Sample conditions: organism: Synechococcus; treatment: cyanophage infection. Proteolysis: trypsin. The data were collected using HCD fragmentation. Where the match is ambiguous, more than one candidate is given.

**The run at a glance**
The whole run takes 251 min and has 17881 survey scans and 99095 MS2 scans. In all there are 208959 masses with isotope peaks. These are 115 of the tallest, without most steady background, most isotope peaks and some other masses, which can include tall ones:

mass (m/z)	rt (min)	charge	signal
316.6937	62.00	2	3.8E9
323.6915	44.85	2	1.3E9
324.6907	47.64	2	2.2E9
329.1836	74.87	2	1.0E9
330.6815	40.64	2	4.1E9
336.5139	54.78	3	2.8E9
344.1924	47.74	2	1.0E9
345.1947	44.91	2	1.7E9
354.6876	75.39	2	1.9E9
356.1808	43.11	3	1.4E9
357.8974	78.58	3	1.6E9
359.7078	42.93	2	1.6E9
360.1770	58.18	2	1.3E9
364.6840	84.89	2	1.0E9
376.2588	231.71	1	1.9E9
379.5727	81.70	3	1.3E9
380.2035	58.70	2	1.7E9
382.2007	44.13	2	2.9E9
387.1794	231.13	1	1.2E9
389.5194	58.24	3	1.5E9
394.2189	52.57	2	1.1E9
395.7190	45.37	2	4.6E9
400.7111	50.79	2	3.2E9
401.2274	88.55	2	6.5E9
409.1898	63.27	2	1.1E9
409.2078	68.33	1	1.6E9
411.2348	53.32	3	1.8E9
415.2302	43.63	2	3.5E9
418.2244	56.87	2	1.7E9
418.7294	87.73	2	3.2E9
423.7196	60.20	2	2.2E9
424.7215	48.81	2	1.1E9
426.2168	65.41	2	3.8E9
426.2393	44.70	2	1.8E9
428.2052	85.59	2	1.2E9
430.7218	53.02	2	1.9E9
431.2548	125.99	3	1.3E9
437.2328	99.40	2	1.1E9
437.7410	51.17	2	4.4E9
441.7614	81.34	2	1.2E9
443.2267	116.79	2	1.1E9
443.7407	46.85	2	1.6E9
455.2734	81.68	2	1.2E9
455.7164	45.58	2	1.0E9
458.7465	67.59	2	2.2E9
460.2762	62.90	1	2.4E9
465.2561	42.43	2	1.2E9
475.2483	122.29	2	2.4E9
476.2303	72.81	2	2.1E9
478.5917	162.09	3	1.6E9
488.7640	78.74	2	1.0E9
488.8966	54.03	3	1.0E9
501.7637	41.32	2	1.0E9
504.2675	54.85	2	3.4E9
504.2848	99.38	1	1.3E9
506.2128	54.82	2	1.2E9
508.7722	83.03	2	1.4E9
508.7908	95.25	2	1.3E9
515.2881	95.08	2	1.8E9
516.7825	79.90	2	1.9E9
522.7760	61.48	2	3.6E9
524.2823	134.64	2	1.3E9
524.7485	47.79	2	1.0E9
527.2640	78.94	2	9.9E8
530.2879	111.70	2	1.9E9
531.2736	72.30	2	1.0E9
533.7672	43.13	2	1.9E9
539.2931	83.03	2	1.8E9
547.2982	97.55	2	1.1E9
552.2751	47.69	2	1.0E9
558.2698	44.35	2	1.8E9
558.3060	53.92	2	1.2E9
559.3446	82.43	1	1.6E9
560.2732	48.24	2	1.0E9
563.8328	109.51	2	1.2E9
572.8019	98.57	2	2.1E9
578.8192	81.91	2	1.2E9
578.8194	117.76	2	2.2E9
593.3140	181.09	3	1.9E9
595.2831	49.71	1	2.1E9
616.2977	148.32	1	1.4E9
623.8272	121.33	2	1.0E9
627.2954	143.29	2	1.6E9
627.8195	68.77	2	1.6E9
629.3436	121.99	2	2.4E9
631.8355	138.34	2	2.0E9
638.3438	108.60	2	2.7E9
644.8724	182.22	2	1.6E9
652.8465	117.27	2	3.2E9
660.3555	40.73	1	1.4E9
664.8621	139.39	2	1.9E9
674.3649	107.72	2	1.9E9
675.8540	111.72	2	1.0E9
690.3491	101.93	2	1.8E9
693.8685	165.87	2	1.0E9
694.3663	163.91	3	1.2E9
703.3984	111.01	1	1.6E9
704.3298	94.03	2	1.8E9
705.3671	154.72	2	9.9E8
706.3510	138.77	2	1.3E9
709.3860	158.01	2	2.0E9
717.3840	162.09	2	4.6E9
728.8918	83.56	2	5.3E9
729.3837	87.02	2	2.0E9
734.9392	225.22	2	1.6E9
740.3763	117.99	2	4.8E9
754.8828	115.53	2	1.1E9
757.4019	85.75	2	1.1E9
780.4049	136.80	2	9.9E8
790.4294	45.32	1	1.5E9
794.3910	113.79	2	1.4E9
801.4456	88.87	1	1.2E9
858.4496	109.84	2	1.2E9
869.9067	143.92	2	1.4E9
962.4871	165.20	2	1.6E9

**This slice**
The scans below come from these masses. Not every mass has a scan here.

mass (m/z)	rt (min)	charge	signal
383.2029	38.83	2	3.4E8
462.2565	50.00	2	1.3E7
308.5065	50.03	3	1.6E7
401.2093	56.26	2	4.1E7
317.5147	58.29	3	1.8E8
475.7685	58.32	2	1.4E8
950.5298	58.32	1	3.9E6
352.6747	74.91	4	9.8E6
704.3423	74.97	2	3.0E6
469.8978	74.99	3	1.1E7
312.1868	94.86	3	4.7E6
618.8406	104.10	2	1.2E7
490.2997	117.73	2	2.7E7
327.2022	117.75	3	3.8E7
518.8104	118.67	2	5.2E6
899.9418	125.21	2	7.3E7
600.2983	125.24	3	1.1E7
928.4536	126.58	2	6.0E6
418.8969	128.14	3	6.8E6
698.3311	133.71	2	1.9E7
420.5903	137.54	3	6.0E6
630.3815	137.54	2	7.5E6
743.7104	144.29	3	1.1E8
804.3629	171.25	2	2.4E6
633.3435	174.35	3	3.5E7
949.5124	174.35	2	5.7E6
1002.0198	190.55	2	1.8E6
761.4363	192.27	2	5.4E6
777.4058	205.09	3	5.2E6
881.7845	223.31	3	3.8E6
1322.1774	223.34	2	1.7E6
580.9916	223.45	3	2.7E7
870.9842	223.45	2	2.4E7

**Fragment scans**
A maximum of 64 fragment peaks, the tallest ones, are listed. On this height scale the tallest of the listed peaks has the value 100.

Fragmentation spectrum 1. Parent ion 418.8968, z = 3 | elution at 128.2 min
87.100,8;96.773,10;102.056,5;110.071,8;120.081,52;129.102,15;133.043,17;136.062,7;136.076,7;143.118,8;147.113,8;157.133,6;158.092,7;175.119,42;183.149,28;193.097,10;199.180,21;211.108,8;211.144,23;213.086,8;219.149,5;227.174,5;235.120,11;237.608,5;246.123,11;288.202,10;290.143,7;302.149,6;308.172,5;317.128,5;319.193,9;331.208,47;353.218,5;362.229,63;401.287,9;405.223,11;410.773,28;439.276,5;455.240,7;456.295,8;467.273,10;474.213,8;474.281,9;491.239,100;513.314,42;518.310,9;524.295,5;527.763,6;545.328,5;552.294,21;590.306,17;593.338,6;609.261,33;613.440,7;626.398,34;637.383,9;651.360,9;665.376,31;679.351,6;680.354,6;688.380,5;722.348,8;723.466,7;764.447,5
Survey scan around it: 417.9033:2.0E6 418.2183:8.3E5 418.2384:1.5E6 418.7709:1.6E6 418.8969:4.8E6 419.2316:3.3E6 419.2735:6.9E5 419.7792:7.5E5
Interpreted peaks: 175.12: y1 +R, 331.21: y3 +GV, 491.24: y4 +C(+57.02), 246.12: y4^2+, 590.31: y5 +V, 211.14: b2 +IP, 405.22: b4 +HG, 518.31: b5 +L, 665.38: b6 +F, 764.45: b7 +V, 158.09: y1-NH3, 474.21: y4-NH3, 237.61: y4-NH3^2+, 183.15: a2, 637.38: a6, 235.12: int PH, 308.17: int HGL, 317.13: int VC(+57.02)G, 455.24: int HGLF, 552.29: int PHGLF, 651.36: int PHGLFV, 110.07: immonium H, 120.08: immonium F, 133.04: immonium C(cam)
Top candidate: IPHGLFVC(+57.02)GVR, probability 0.99

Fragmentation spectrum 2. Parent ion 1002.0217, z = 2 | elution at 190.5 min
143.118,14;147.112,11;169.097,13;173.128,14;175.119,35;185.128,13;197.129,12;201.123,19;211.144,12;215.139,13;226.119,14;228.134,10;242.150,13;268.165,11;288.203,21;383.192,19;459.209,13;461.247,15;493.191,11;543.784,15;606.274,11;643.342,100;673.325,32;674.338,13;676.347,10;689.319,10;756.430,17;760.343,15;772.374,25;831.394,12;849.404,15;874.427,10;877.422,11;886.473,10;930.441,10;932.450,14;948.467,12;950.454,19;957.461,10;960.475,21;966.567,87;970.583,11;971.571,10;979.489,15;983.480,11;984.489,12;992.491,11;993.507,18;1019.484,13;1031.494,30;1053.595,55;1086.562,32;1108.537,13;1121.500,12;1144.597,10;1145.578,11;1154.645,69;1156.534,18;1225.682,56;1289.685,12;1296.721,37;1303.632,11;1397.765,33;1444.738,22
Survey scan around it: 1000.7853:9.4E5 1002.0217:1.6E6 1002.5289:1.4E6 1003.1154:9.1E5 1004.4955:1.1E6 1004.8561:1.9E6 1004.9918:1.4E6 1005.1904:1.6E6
Interpreted peaks: 175.12: y1 +R, 288.20: y2 +I, 643.34: y5 +PEE, 756.43: y6 +L, 966.57: y8 +PL, 1053.60: y9 +S, 1154.65: y10 +T, 1225.68: y11 +A, 1296.72: y12 +A, 1397.77: y13 +T, 215.14: b2 +LT, 459.21: b4 +DE, 606.27: b5 +F, 849.40: b8 +TAA, 950.45: b9 +T, 197.13: b2-H2O, 689.32: b6-H2O, 760.34: b7-H2O, 831.39: b8-H2O, 993.51: precursor-NH3^2+, 211.14: int PL, 493.19: int TDEF
Top candidate: LTDEFTAATSPLLPEEIR, probability 0.99

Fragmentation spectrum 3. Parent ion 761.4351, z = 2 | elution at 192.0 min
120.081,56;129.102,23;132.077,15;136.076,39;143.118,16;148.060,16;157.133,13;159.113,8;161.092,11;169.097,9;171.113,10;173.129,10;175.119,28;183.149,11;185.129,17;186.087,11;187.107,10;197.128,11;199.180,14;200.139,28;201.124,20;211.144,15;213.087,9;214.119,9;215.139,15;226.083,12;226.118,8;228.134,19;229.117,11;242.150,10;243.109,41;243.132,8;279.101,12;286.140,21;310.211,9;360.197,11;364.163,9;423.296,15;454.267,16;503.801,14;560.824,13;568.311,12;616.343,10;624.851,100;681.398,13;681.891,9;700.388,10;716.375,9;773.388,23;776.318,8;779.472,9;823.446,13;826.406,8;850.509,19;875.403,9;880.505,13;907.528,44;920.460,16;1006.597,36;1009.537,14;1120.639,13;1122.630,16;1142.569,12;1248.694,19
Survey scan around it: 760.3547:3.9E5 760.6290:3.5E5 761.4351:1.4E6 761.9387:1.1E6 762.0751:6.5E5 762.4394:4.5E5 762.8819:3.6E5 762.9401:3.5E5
Interpreted peaks: 161.09: y2 +AA, 211.14: b2 +IP, 423.30: b4 +LV, 779.47: b7 +LDQ, 850.51: b8 +A, 907.53: b9 +G, 1006.60: b10 +V, 1120.64: b11 +N, 1248.69: b12 +Q, 183.15: a2
Top candidate: IPLVLDQAGVNQLAA, probability 0.99

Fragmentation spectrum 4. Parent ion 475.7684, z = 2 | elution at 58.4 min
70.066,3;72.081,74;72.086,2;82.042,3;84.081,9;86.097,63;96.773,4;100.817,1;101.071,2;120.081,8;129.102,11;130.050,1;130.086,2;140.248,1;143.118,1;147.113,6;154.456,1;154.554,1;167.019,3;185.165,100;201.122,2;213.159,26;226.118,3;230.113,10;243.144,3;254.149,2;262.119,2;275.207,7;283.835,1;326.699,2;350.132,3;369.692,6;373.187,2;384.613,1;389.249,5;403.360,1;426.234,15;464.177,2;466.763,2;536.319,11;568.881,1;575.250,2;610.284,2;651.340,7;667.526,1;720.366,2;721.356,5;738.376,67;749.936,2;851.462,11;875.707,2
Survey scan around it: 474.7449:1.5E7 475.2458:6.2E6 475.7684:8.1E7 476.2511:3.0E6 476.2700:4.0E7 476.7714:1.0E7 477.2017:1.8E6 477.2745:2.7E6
Interpreted peaks: 147.11: y1 +K, 275.21: y2 +K, 389.25: y3 +N, 536.32: y4 +F, 651.34: y5 +D, 738.38: y6 +S, 369.69: y6^2+, 851.46: y7 +L, 426.23: y7^2+, 213.16: b2 +VL, 129.10: y1-H2O, 130.09: y1-NH3, 720.37: y6-H2O, 721.36: y6-NH3, 185.17: a2, 466.76: precursor-H2O^2+, 201.12: int LS, 243.14: int NK, 262.12: int FN, 350.13: int SDF, 464.18: int SDFN, 72.08: immonium V, 84.08: immonium K-NH3, 86.10: immonium L/I, 120.08: immonium F
Top candidate: VLSDFNKK, probability 0.99

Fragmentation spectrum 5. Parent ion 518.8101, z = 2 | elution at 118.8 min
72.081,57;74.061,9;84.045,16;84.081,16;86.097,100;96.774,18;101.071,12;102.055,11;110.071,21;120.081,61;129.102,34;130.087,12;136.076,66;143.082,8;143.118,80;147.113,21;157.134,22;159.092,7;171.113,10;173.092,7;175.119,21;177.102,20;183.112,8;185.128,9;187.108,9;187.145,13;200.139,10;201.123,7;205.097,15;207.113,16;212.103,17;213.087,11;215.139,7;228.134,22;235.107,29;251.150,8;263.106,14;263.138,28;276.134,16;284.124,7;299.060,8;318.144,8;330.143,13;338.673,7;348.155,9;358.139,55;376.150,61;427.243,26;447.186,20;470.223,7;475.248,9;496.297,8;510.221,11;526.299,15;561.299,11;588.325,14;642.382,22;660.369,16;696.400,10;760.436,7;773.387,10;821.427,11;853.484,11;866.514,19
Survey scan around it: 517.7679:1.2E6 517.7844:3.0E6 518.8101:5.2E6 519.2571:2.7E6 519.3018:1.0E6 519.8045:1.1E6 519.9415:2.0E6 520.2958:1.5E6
Interpreted peaks: 147.11: y1 +K, 696.40: y6, 866.51: y8 +GL, 171.11: b1 +(+57.02)-L, 228.13: b2 +G, 129.10: y1-H2O, 130.09: y1-NH3, 143.12: a1, 200.14: a2, 84.08: immonium K-NH3, 86.10: immonium L/I, 110.07: immonium H
Top candidate: (+57.02)-LGLADHLIK, probability 0.25

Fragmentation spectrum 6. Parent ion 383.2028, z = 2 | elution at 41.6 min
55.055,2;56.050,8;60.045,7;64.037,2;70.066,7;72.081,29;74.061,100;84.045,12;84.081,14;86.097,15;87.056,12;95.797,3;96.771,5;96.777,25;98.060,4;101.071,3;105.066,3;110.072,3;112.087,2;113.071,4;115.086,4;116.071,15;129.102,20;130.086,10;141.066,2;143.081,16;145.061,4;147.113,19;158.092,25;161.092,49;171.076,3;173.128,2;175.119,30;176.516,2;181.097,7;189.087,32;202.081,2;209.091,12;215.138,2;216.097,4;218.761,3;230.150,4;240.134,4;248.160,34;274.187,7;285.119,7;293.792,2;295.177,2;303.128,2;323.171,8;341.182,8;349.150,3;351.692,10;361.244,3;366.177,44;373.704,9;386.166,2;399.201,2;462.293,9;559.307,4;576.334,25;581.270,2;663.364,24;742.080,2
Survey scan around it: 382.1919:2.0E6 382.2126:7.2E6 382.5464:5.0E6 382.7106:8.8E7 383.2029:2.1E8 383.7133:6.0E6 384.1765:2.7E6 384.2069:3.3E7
Interpreted peaks: no ion series assigned
Top candidate: none found

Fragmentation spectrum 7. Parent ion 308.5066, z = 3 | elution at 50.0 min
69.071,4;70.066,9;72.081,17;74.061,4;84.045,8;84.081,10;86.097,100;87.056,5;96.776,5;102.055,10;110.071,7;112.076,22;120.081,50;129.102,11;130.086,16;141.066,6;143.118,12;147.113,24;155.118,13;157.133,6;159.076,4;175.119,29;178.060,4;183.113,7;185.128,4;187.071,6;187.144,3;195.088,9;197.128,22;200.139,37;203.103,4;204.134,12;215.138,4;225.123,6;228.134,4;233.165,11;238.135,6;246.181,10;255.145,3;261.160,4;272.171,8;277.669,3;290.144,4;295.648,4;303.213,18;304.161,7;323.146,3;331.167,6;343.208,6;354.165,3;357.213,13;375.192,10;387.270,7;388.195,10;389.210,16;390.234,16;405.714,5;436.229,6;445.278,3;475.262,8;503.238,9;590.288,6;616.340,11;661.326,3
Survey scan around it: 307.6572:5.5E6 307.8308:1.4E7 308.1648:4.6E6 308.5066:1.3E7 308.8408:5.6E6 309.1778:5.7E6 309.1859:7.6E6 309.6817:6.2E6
Interpreted peaks: 175.12: y1 +R, 304.16: y2 +E, 616.34: y6, 405.71: y8^2+ +GH, 436.23: b5, 143.12: a2, 323.15: int GHGA, 84.05: immonium E-H2O, 86.10: immonium L/I, 102.06: immonium E, 110.07: immonium H
Top candidate: IGHGALAER, probability 0.90

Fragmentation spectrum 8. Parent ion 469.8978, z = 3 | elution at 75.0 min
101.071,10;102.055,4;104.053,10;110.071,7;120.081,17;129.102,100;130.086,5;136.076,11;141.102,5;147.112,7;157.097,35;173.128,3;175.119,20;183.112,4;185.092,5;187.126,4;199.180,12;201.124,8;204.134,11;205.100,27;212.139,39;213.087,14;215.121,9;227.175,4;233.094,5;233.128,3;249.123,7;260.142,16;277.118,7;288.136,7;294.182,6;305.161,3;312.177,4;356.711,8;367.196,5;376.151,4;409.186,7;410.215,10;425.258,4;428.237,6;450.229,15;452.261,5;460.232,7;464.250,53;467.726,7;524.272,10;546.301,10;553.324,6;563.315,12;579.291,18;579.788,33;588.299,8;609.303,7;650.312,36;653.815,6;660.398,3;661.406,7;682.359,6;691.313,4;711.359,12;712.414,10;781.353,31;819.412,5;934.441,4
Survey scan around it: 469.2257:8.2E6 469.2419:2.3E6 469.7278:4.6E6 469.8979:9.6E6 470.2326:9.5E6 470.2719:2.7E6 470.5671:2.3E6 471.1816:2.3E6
Interpreted peaks: 175.12: y1 +R, 312.18: y2 +H, 425.26: y3 +L, 553.32: y4 +Q, 682.36: y5 +E, 819.41: y6 +H, 410.22: y6^2+, 934.44: y7 +D, 467.73: y7^2+, 524.27: y8^2+ +L, 588.30: y9^2+ +Q, 653.82: y10^2+ +M, 233.09: b2 +TM, 579.29: y9-H2O^2+, 579.79: y9-NH3^2+, 205.10: a2, 101.07: immonium Q, 102.06: immonium E, 104.05: immonium M, 110.07: immonium H
Top candidate: TMQLDHEQLHR, probability 0.99

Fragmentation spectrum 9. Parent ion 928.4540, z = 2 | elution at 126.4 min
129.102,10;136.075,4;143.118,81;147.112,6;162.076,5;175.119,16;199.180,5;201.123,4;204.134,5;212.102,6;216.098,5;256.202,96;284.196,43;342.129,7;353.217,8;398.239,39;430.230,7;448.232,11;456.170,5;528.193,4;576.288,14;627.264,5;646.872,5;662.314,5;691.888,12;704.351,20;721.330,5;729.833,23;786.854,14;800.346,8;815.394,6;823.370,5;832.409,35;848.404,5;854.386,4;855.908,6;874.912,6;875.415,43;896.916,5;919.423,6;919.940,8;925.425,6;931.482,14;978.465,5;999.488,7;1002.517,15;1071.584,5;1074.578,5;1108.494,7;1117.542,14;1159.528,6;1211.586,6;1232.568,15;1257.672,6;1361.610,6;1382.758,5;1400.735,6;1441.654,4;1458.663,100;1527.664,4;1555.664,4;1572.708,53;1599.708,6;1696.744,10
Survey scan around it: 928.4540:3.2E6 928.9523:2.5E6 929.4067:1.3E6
Interpreted peaks: 175.12: y1 +R, 448.23: y3 +C(+57.02)L, 576.29: y4 +Q, 704.35: y5 +Q, 832.41: y6 +Q, 931.48: y7 +V, 1002.52: y8 +A, 1117.54: y9 +D, 1232.57: y10 +D, 1361.61: y11 +E, 1458.66: y12 +P, 729.83: y12^2+, 1572.71: y13 +N, 786.85: y13^2+, 284.20: b2 +(+57.02)-LL, 398.24: b3 +N, 854.39: b7, 925.43: b8 +A, 143.12: a1, 256.20: a2, 919.94: precursor-NH3^2+, 212.10: int NP, 342.13: int PED, 456.17: int NPED, 528.19: int PEDDA, 627.26: int PEDDAV
Top candidate: (+57.02)-LLNPEDDAVQQQC(+57.02)LR, probability 0.65

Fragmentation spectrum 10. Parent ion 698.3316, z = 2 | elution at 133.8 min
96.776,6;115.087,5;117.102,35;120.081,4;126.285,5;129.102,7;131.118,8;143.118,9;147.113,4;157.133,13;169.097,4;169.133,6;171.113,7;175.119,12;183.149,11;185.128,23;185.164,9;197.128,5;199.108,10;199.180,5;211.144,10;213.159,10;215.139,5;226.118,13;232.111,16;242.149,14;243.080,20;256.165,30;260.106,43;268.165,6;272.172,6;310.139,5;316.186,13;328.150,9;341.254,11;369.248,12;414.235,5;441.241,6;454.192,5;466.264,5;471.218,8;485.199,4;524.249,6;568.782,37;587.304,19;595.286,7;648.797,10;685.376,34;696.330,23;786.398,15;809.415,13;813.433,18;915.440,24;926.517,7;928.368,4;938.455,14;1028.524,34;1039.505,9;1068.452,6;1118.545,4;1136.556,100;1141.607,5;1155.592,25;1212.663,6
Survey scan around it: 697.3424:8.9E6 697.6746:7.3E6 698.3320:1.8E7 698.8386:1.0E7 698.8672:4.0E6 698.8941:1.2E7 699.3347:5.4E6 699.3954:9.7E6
Interpreted peaks: 175.12: y1 +R, 524.25: y4 +FSD, 595.29: y5 +A, 696.33: y6 +T, 809.42: y7 +I, 938.46: y8 +E, 1039.51: y9 +T, 1136.56: y10 +P, 568.78: y10^2+, 648.80: y11^2+ +C(+57.02), 260.11: b2 +VC(+57.02), 1118.55: y10-H2O, 232.11: a2, 310.14: int PTE-H2O, 328.15: int PTE, 120.08: immonium F
Top candidate: VC(+57.02)PTEITAFSDR, probability 0.99

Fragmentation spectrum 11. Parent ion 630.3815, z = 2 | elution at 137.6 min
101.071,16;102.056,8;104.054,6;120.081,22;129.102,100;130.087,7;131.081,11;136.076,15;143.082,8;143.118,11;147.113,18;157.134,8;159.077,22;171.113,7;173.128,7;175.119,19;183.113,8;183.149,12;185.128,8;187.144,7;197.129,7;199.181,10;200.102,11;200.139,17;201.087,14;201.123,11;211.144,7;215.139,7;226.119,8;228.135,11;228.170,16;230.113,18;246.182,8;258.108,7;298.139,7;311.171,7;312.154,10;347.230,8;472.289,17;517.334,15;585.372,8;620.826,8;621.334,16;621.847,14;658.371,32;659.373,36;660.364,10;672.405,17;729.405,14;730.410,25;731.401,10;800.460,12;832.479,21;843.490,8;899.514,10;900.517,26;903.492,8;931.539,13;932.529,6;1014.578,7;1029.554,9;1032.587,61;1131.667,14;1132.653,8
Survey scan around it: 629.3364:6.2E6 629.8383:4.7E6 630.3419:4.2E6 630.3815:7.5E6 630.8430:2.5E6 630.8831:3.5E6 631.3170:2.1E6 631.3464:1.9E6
Interpreted peaks: 147.11: y1 +K, 246.18: y2 +V, 347.23: y3 +T, 517.33: y5 +GL, 832.48: y8 +SLD, 931.54: y9 +V, 1032.59: y10 +T, 1131.67: y11 +V, 228.17: b2 +KV, 800.46: b8, 1014.58: b10 +LT, 129.10: y1-H2O, 130.09: y1-NH3, 211.14: b2-NH3
Top candidate: KVTVSLDGLTVK, probability 0.99

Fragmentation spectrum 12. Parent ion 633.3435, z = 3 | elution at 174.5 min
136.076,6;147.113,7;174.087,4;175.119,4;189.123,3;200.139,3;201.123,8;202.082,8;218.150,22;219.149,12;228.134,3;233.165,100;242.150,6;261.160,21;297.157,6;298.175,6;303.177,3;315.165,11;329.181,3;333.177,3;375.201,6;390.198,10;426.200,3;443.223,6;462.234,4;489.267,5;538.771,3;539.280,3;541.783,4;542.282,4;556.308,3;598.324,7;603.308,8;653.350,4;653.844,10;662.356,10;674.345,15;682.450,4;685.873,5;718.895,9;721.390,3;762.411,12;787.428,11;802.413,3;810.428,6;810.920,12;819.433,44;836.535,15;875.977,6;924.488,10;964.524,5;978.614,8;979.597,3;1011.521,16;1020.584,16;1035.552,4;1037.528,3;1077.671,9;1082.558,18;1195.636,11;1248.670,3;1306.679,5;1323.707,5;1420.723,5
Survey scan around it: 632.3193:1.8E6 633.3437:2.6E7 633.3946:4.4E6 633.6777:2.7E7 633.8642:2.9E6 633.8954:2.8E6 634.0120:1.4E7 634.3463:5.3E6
Interpreted peaks: 147.11: y1 +K, 218.15: y2 +A, 333.18: y3 +D, 390.20: y4 +G, 489.27: y5 +V, 603.31: y6 +N, 674.35: y7 +A, 787.43: y8 +L, 924.49: y9 +H, 1011.52: y10 +S, 1082.56: y11 +A, 541.78: y11^2+, 1195.64: y12 +L, 598.32: y12^2+, 1323.71: y13 +Q, 662.36: y13^2+, 718.90: y14^2+ +L, 762.41: y15^2+ +S, 819.43: y16^2+ +N, 875.98: y17^2+ +I, 261.16: b2 +FI, 375.20: b3 +N, 462.23: b4 +S, 200.14: y2-H2O, 201.12: y2-NH3, 315.17: y3-H2O, 1306.68: y13-NH3, 653.35: y13-H2O^2+, 653.84: y13-NH3^2+, 810.43: y16-H2O^2+, 810.92: y16-NH3^2+, 233.17: a2, 174.09: int NS-CO, 202.08: int NS, 228.13: int IN, 242.15: int LQ, 329.18: int SLQ, 443.22: int NSLQ, 542.28: y11^2+ 13C
Top candidate: FINSLQLASHLANVGDAK, probability 0.99

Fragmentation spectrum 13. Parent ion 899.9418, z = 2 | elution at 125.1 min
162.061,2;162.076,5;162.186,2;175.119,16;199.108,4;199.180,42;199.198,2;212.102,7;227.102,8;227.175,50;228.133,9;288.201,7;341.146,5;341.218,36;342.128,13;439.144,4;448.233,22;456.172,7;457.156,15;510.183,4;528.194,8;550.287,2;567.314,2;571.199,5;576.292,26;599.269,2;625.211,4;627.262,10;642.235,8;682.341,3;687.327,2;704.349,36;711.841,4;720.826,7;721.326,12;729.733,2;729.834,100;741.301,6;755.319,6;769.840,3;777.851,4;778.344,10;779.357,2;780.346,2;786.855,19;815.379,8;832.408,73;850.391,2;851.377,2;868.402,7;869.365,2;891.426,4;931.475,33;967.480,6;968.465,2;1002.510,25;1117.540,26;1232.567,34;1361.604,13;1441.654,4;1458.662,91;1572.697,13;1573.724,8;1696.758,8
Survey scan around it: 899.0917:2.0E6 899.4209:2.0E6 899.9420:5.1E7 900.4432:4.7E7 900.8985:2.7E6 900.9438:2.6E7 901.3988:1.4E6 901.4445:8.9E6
Interpreted peaks: 175.12: y1 +R, 288.20: y2 +L, 448.23: y3 +C(+57.02), 576.29: y4 +Q, 704.35: y5 +Q, 832.41: y6 +Q, 931.48: y7 +V, 1002.51: y8 +A, 1117.54: y9 +D, 1232.57: y10 +D, 1361.60: y11 +E, 1458.66: y12 +P, 729.83: y12^2+, 1572.70: y13 +N, 786.86: y13^2+, 227.18: b2 +LL, 341.22: b3 +N, 567.31: b5 +PE, 682.34: b6 +D, 868.40: b8 +DA, 967.48: b9 +V, 687.33: y5-NH3, 815.38: y6-NH3, 720.83: y12-H2O^2+, 721.33: y12-NH3^2+, 777.85: y13-H2O^2+, 778.34: y13-NH3^2+, 550.29: b5-NH3, 779.36: b7-H2O, 780.35: b7-NH3, 850.39: b8-H2O, 851.38: b8-NH3, 199.18: a2, 891.43: precursor-NH3^2+, 199.11: int PE-CO, 212.10: int NP, 227.10: int PE, 228.13: int LN, 341.15: int NPE, 342.13: int PED, 456.17: int NPED, 457.16: int PEDD, 528.19: int PEDDA, 627.26: int PEDDAV
Top candidate: LLNPEDDAVQQQC(+57.02)LR, probability 0.99

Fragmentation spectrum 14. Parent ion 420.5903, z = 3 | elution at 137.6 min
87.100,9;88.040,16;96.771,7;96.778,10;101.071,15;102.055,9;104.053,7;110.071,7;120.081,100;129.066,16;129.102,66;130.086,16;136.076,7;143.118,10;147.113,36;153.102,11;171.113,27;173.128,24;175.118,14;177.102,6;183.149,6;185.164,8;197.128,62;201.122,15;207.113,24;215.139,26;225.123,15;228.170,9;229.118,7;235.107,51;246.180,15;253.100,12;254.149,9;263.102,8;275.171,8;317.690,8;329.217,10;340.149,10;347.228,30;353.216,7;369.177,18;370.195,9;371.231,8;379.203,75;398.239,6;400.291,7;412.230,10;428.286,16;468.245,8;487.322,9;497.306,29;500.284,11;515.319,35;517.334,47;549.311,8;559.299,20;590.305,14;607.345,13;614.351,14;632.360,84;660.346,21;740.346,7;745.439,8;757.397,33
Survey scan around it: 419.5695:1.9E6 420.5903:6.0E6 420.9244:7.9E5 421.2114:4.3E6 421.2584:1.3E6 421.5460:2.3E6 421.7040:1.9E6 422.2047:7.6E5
The same neutral mass as scan 11, in a different charge state and at about the same time. The peaks in common include scan 11's b2, y1, y2, y3 and y5.
Interpreted peaks: 147.11: y1 +K, 246.18: y2 +V, 347.23: y3 +T, 517.33: y5 +GL, 632.36: y6 +D, 745.44: y7 +L, 228.17: b2 +KV, 329.22: b3 +T, 428.29: b4 +V, 515.32: b5 +S, 129.10: y1-H2O, 130.09: y1-NH3, 614.35: y6-H2O, 497.31: b5-H2O, 400.29: a4, 487.32: a5, 371.23: int GLTV, 88.04: immonium D
Top candidate: KVTVSLDGLTVK, probability 0.99

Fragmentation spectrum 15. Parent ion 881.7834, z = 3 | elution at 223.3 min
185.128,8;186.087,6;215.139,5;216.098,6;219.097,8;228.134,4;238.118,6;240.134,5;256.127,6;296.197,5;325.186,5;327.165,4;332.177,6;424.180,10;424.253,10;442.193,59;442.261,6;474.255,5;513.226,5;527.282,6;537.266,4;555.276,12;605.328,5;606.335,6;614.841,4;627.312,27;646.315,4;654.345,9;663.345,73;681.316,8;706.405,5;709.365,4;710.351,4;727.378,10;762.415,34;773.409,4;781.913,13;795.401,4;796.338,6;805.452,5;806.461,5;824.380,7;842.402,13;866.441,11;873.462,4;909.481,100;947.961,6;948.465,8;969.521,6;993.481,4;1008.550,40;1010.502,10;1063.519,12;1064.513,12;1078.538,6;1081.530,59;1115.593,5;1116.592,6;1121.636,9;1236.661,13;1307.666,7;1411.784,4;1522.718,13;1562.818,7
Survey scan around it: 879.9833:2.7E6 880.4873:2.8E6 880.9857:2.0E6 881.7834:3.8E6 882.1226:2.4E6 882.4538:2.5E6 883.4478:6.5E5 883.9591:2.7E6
Interpreted peaks: 663.35: y5, 332.18: y5^2+, 762.42: y6 +V, 909.48: y7 +F, 1008.55: y8 +V, 1121.64: y9 +L, 1236.66: y10 +D, 1562.82: y14, 781.91: y14^2+, 216.10: b2 +QS, 727.38: b7, 842.40: b8 +D, 1010.50: b10 +PA, 1081.53: b11 +A, 1522.72: b16, 646.32: y5-NH3, 709.37: b7-H2O, 710.35: b7-NH3, 1063.52: b11-H2O, 238.12: int PGT-H2O, 240.13: int PAA, 256.13: int PGT, 327.17: int APGT, 442.19: int PGTAD, 555.28: int PGTADL, 627.31: int PGPFLD, 1064.51: b11-H2O 13C
Top candidate: QSPGPFLDPAAPGTADLVFVPYVER, probability 0.99

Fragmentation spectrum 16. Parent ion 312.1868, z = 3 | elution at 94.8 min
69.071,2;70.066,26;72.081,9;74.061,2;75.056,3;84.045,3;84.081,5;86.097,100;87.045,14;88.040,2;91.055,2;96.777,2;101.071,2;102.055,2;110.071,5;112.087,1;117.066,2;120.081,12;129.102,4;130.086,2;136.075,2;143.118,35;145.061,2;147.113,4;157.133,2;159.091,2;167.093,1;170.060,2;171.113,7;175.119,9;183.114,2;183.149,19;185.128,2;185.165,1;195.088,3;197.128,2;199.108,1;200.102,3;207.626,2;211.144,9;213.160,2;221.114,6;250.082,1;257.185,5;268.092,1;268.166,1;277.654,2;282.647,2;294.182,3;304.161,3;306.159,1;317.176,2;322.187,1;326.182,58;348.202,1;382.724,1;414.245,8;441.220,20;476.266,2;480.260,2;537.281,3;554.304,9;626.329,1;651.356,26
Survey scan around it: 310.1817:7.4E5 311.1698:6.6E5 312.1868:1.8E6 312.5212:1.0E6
Interpreted peaks: 175.12: y1 +R, 304.16: y2 +E, 441.22: y3 +H, 221.11: y3^2+, 554.30: y4 +L, 277.65: y4^2+, 651.36: y5 +P, 326.18: y5^2+, 382.72: y6^2+ +I, 171.11: b2 +LG, 537.28: y4-NH3, 317.18: y5-H2O^2+, 143.12: a2, 183.15: int IP-CO, 211.14: int IP, 268.17: int GIP, 348.20: int PLH, 70.07: immonium P, 84.05: immonium E-H2O, 86.10: immonium L/I, 102.06: immonium E, 110.07: immonium H, 112.09: immonium R-NH3
Top candidate: LGIPLHER, probability 0.99

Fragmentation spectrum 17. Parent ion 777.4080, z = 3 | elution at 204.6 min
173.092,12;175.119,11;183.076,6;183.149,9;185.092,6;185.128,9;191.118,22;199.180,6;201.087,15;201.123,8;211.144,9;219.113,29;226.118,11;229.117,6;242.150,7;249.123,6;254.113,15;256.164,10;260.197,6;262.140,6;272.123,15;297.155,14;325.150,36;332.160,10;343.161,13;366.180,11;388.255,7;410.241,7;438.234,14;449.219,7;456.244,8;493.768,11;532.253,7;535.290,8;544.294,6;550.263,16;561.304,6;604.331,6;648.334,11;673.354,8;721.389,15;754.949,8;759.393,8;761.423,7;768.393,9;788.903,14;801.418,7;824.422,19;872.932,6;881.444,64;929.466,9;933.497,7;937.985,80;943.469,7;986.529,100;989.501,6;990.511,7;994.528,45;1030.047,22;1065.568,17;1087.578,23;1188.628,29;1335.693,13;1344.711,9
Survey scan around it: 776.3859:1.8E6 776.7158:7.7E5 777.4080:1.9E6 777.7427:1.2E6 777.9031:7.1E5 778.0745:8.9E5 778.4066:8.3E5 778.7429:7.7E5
Interpreted peaks: 260.20: y2 +LK, 388.26: y3 +Q, 604.33: y5 +TD, 933.50: y8 +TEV, 788.90: y13^2+, 824.42: y14^2+ +A, 881.44: y15^2+ +N, 937.99: y16^2+ +L, 994.53: y17^2+ +L, 1030.05: y18^2+ +A, 1065.57: y19^2+ +A, 201.09: b2 +EA, 272.12: b3 +A, 343.16: b4 +A, 456.24: b5 +L, 872.93: y15-NH3^2+, 929.47: y16-NH3^2+, 183.08: b2-H2O, 254.11: b3-H2O, 325.15: b4-H2O, 438.23: b5-H2O, 173.09: a2, 185.13: int AL, 201.12: int VT, 229.12: int LD, 242.15: int QL, 256.16: int AAL
Top candidate: EAAALLNAC(+57.02)LDRVTEVTDQLK, probability 0.99

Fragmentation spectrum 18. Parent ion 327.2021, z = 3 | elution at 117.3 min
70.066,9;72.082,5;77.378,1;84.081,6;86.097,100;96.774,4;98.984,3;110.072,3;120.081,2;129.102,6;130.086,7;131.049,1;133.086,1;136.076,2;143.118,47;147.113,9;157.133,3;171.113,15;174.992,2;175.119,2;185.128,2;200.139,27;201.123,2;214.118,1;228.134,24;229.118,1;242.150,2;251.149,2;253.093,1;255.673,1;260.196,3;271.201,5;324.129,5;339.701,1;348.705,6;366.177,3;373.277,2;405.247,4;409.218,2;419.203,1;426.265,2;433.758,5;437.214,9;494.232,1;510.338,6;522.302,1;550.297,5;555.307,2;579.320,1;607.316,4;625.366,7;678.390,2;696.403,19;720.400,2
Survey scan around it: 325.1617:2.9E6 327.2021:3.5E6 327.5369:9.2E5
Interpreted peaks: 147.11: y1 +K, 260.20: y2 +I, 373.28: y3 +L, 510.34: y4 +H, 255.67: y4^2+, 625.37: y5 +D, 696.40: y6 +A, 348.71: y6^2+, 405.25: y7^2+ +L, 433.76: y8^2+ +G, 171.11: b2 +LG, 607.32: b6, 720.40: b7 +L, 129.10: y1-H2O, 130.09: y1-NH3, 678.39: y6-H2O, 339.70: y6-H2O^2+, 143.12: a2, 579.32: a6, 157.13: int LA-CO, 185.13: int LA, 242.15: int GLA, 251.15: int HL, 253.09: int DH, 324.13: int ADH, 366.18: int DHL, 437.21: int LADH, 84.08: immonium K-NH3, 86.10: immonium L/I, 110.07: immonium H
Top candidate: LGLADHLIK, probability 0.99

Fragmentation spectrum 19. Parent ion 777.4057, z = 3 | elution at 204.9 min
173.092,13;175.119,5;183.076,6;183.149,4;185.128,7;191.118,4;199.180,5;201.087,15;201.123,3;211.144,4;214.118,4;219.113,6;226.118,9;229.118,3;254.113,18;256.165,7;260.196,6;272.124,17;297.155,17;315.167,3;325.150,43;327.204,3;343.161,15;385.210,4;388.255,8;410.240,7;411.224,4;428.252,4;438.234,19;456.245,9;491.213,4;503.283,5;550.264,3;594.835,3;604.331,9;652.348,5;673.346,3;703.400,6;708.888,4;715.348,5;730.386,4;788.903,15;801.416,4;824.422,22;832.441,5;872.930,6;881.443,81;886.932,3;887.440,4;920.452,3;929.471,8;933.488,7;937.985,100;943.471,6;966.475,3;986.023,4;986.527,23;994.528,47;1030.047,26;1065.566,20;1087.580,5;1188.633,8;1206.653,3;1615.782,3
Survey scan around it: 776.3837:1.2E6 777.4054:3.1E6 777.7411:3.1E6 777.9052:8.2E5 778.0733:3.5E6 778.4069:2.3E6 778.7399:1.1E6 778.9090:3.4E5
Same precursor as scan 17 and at about the same time. Recurring here: scan 17's y8, y13^2+, y14^2+, y15^2+, y16^2+, y17^2+, y18^2+ and y19^2+.
Interpreted peaks: 260.20: y2 +LK, 388.26: y3 +Q, 503.28: y4 +D, 604.33: y5 +T, 703.40: y6 +V, 832.44: y7 +E, 933.49: y8 +T, 594.84: y10^2+ +RV, 652.35: y11^2+ +D, 708.89: y12^2+ +L, 788.90: y13^2+ +C(+57.02), 824.42: y14^2+ +A, 881.44: y15^2+ +N, 937.99: y16^2+ +L, 994.53: y17^2+ +L, 1030.05: y18^2+ +A, 1065.57: y19^2+ +A, 201.09: b2 +EA, 272.12: b3 +A, 343.16: b4 +A, 456.25: b5 +L, 872.93: y15-NH3^2+, 929.47: y16-NH3^2+, 986.02: y17-NH3^2+, 183.08: b2-H2O, 254.11: b3-H2O, 325.15: b4-H2O, 438.23: b5-H2O, 173.09: a2, 315.17: a4, 428.25: a5, 185.13: int AL, 201.12: int VT, 214.12: int AAA, 229.12: int LD, 256.17: int AAL, 327.20: int AAAL
Top candidate: EAAALLNAC(+57.02)LDRVTEVTDQLK, probability 0.99

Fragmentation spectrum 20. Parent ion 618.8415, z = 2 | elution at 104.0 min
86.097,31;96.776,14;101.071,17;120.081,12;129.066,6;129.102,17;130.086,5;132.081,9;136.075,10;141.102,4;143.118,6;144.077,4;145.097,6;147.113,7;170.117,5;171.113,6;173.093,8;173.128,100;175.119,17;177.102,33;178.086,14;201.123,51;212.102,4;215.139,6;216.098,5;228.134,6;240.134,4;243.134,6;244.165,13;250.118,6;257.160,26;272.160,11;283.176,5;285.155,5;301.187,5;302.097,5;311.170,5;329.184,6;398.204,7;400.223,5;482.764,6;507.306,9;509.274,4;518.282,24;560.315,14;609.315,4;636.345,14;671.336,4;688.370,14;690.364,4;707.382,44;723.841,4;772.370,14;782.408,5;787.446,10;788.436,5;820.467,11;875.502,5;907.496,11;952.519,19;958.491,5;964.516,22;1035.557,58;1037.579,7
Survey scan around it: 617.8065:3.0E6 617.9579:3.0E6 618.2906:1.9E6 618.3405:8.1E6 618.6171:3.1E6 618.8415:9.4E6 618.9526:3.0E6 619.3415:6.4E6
Interpreted peaks: no ion series assigned
Top candidate: unassigned

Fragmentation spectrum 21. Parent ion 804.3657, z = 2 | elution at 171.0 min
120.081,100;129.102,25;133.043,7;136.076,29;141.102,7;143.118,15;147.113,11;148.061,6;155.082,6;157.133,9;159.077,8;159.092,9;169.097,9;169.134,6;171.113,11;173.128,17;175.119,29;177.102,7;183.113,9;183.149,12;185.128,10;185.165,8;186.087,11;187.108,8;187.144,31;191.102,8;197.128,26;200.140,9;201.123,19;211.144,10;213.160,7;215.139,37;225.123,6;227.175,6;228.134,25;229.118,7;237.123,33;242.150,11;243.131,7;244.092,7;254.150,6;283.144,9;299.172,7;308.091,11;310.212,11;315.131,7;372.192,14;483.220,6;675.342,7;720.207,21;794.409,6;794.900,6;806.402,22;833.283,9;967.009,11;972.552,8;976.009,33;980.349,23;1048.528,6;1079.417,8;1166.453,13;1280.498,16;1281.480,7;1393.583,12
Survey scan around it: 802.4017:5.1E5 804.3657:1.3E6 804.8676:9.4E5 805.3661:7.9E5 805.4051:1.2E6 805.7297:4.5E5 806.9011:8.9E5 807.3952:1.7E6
Interpreted peaks: 148.06: y1 +E, 308.09: y2 +C(+57.02), 720.21: y5 +HDC(+57.02), 833.28: y6 +L, 980.35: y7 +F, 1079.42: y8 +V, 1166.45: y9 +S, 1280.50: y10 +N, 1393.58: y11 +L, 215.14: b2 +IT, 197.13: b2-H2O, 310.21: b3-H2O, 187.14: a2, 120.08: immonium F, 133.04: immonium C(cam)
Top candidate: ITLNSVFLHDC(+57.02)C(+57.02)E, probability 0.99

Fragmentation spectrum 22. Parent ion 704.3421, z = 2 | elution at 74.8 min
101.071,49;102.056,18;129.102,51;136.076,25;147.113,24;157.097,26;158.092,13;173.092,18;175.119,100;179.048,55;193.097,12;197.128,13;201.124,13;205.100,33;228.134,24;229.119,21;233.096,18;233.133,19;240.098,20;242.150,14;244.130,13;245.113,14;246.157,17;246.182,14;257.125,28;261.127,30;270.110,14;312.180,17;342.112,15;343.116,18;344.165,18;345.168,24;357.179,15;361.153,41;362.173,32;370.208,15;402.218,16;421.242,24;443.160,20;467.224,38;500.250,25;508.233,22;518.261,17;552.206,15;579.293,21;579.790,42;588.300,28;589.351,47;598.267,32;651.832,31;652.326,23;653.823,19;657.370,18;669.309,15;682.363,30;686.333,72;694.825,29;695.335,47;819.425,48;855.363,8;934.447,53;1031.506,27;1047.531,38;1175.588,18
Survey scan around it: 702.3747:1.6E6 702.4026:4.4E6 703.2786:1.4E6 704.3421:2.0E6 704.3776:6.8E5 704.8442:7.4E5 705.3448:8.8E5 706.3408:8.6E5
Same neutral mass as scan 8, in a different charge state and at about the same time. Recurring here: scan 8's b2, y1, y2, y5, y6, y7, y9^2+ and y10^2+.
Interpreted peaks: 175.12: y1 +R, 312.18: y2 +H, 682.36: y5 +EQL, 819.43: y6 +H, 934.45: y7 +D, 1047.53: y8 +L, 1175.59: y9 +Q, 588.30: y9^2+, 653.82: y10^2+ +M, 233.10: b2 +TM, 361.15: b3 +Q, 855.36: b7, 158.09: y1-NH3, 579.29: y9-H2O^2+, 579.79: y9-NH3^2+, 205.10: a2, 695.34: precursor-H2O^2+, 357.18: int QLD, 101.07: immonium Q, 102.06: immonium E
Top candidate: TMQLDHEQLHR, probability 0.99

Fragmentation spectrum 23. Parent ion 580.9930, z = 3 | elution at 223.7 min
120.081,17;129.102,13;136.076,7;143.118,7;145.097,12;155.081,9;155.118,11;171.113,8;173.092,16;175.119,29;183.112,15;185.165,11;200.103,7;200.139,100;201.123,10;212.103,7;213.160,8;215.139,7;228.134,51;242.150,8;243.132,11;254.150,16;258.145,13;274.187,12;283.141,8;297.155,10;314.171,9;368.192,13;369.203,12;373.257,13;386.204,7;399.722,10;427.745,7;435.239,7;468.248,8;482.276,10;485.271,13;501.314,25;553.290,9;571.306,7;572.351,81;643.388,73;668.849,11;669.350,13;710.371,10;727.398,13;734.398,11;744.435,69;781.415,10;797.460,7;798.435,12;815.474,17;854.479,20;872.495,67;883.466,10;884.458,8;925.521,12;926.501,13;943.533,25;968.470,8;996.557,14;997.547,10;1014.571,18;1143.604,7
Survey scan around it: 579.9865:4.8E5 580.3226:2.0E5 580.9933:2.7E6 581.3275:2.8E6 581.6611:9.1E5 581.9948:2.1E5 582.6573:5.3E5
Interpreted peaks: 175.12: y1 +R, 274.19: y2 +V, 373.26: y3 +V, 501.31: y4 +Q, 572.35: y5 +A, 643.39: y6 +A, 744.44: y7 +T, 815.47: y8 +A, 872.50: y9 +G, 943.53: y10 +A, 1014.57: y11 +A, 1143.60: y12 +E, 228.13: b2 +NL, 386.20: b4 +SA, 485.27: b5 +V, 727.40: b7 +LE, 798.44: b8 +A, 926.50: b10 +AG, 797.46: y8-H2O, 854.48: y9-H2O, 427.75: y9-H2O^2+, 925.52: y10-H2O, 996.56: y11-H2O, 297.16: b3-H2O, 368.19: b4-H2O, 468.25: b5-NH3, 710.37: b7-NH3, 781.42: b8-NH3, 200.14: a2, 143.12: int AV-CO, 145.10: int AT-CO, 155.08: int AT-H2O, 171.11: int AV, 173.09: int AT, 183.11: int LS-H2O, 185.17: int VL-CO, 200.10: int AQ, 201.12: int LS, 213.16: int VL, 215.14: int LE-CO, 243.13: int LE, 258.15: int SAV, 314.17: int LEA
Top candidate: NLSAVLEAAGATAAQVVR, probability 0.99

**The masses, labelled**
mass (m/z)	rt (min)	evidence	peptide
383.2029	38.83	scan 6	unknown
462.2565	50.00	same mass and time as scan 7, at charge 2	IGHGALAER
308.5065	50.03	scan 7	IGHGALAER
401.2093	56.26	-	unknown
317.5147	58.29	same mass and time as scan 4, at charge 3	VLSDFNKK
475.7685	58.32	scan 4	VLSDFNKK
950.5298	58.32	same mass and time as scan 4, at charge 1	VLSDFNKK
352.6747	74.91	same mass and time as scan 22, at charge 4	TMQLDHEQLHR
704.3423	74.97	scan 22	TMQLDHEQLHR
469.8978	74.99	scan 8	TMQLDHEQLHR
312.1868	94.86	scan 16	LGIPLHER
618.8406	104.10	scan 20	unknown
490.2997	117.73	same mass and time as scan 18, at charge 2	LGLADHLIK
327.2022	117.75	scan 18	LGLADHLIK
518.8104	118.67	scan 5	(+57.02)-LGLADHLIK (only a guess)
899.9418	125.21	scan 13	LLNPEDDAVQQQC(+57.02)LR
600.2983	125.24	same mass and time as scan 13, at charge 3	LLNPEDDAVQQQC(+57.02)LR
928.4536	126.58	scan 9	(+57.02)-LLNPEDDAVQQQC(+57.02)LR (uncertain)
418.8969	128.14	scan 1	IPHGLFVC(+57.02)GVR
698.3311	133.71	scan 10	VC(+57.02)PTEITAFSDR
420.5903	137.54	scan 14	KVTVSLDGLTVK
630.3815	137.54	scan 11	KVTVSLDGLTVK
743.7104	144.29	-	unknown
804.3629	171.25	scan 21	ITLNSVFLHDC(+57.02)C(+57.02)E
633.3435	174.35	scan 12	FINSLQLASHLANVGDAK
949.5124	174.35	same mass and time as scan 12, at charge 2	FINSLQLASHLANVGDAK
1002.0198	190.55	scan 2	LTDEFTAATSPLLPEEIR
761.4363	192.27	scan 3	IPLVLDQAGVNQLAA
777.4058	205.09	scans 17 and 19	EAAALLNAC(+57.02)LDRVTEVTDQLK
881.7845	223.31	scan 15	QSPGPFLDPAAPGTADLVFVPYVER
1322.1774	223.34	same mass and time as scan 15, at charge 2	QSPGPFLDPAAPGTADLVFVPYVER
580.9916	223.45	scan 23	NLSAVLEAAGATAAQVVR
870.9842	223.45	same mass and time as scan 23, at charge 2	NLSAVLEAAGATAAQVVR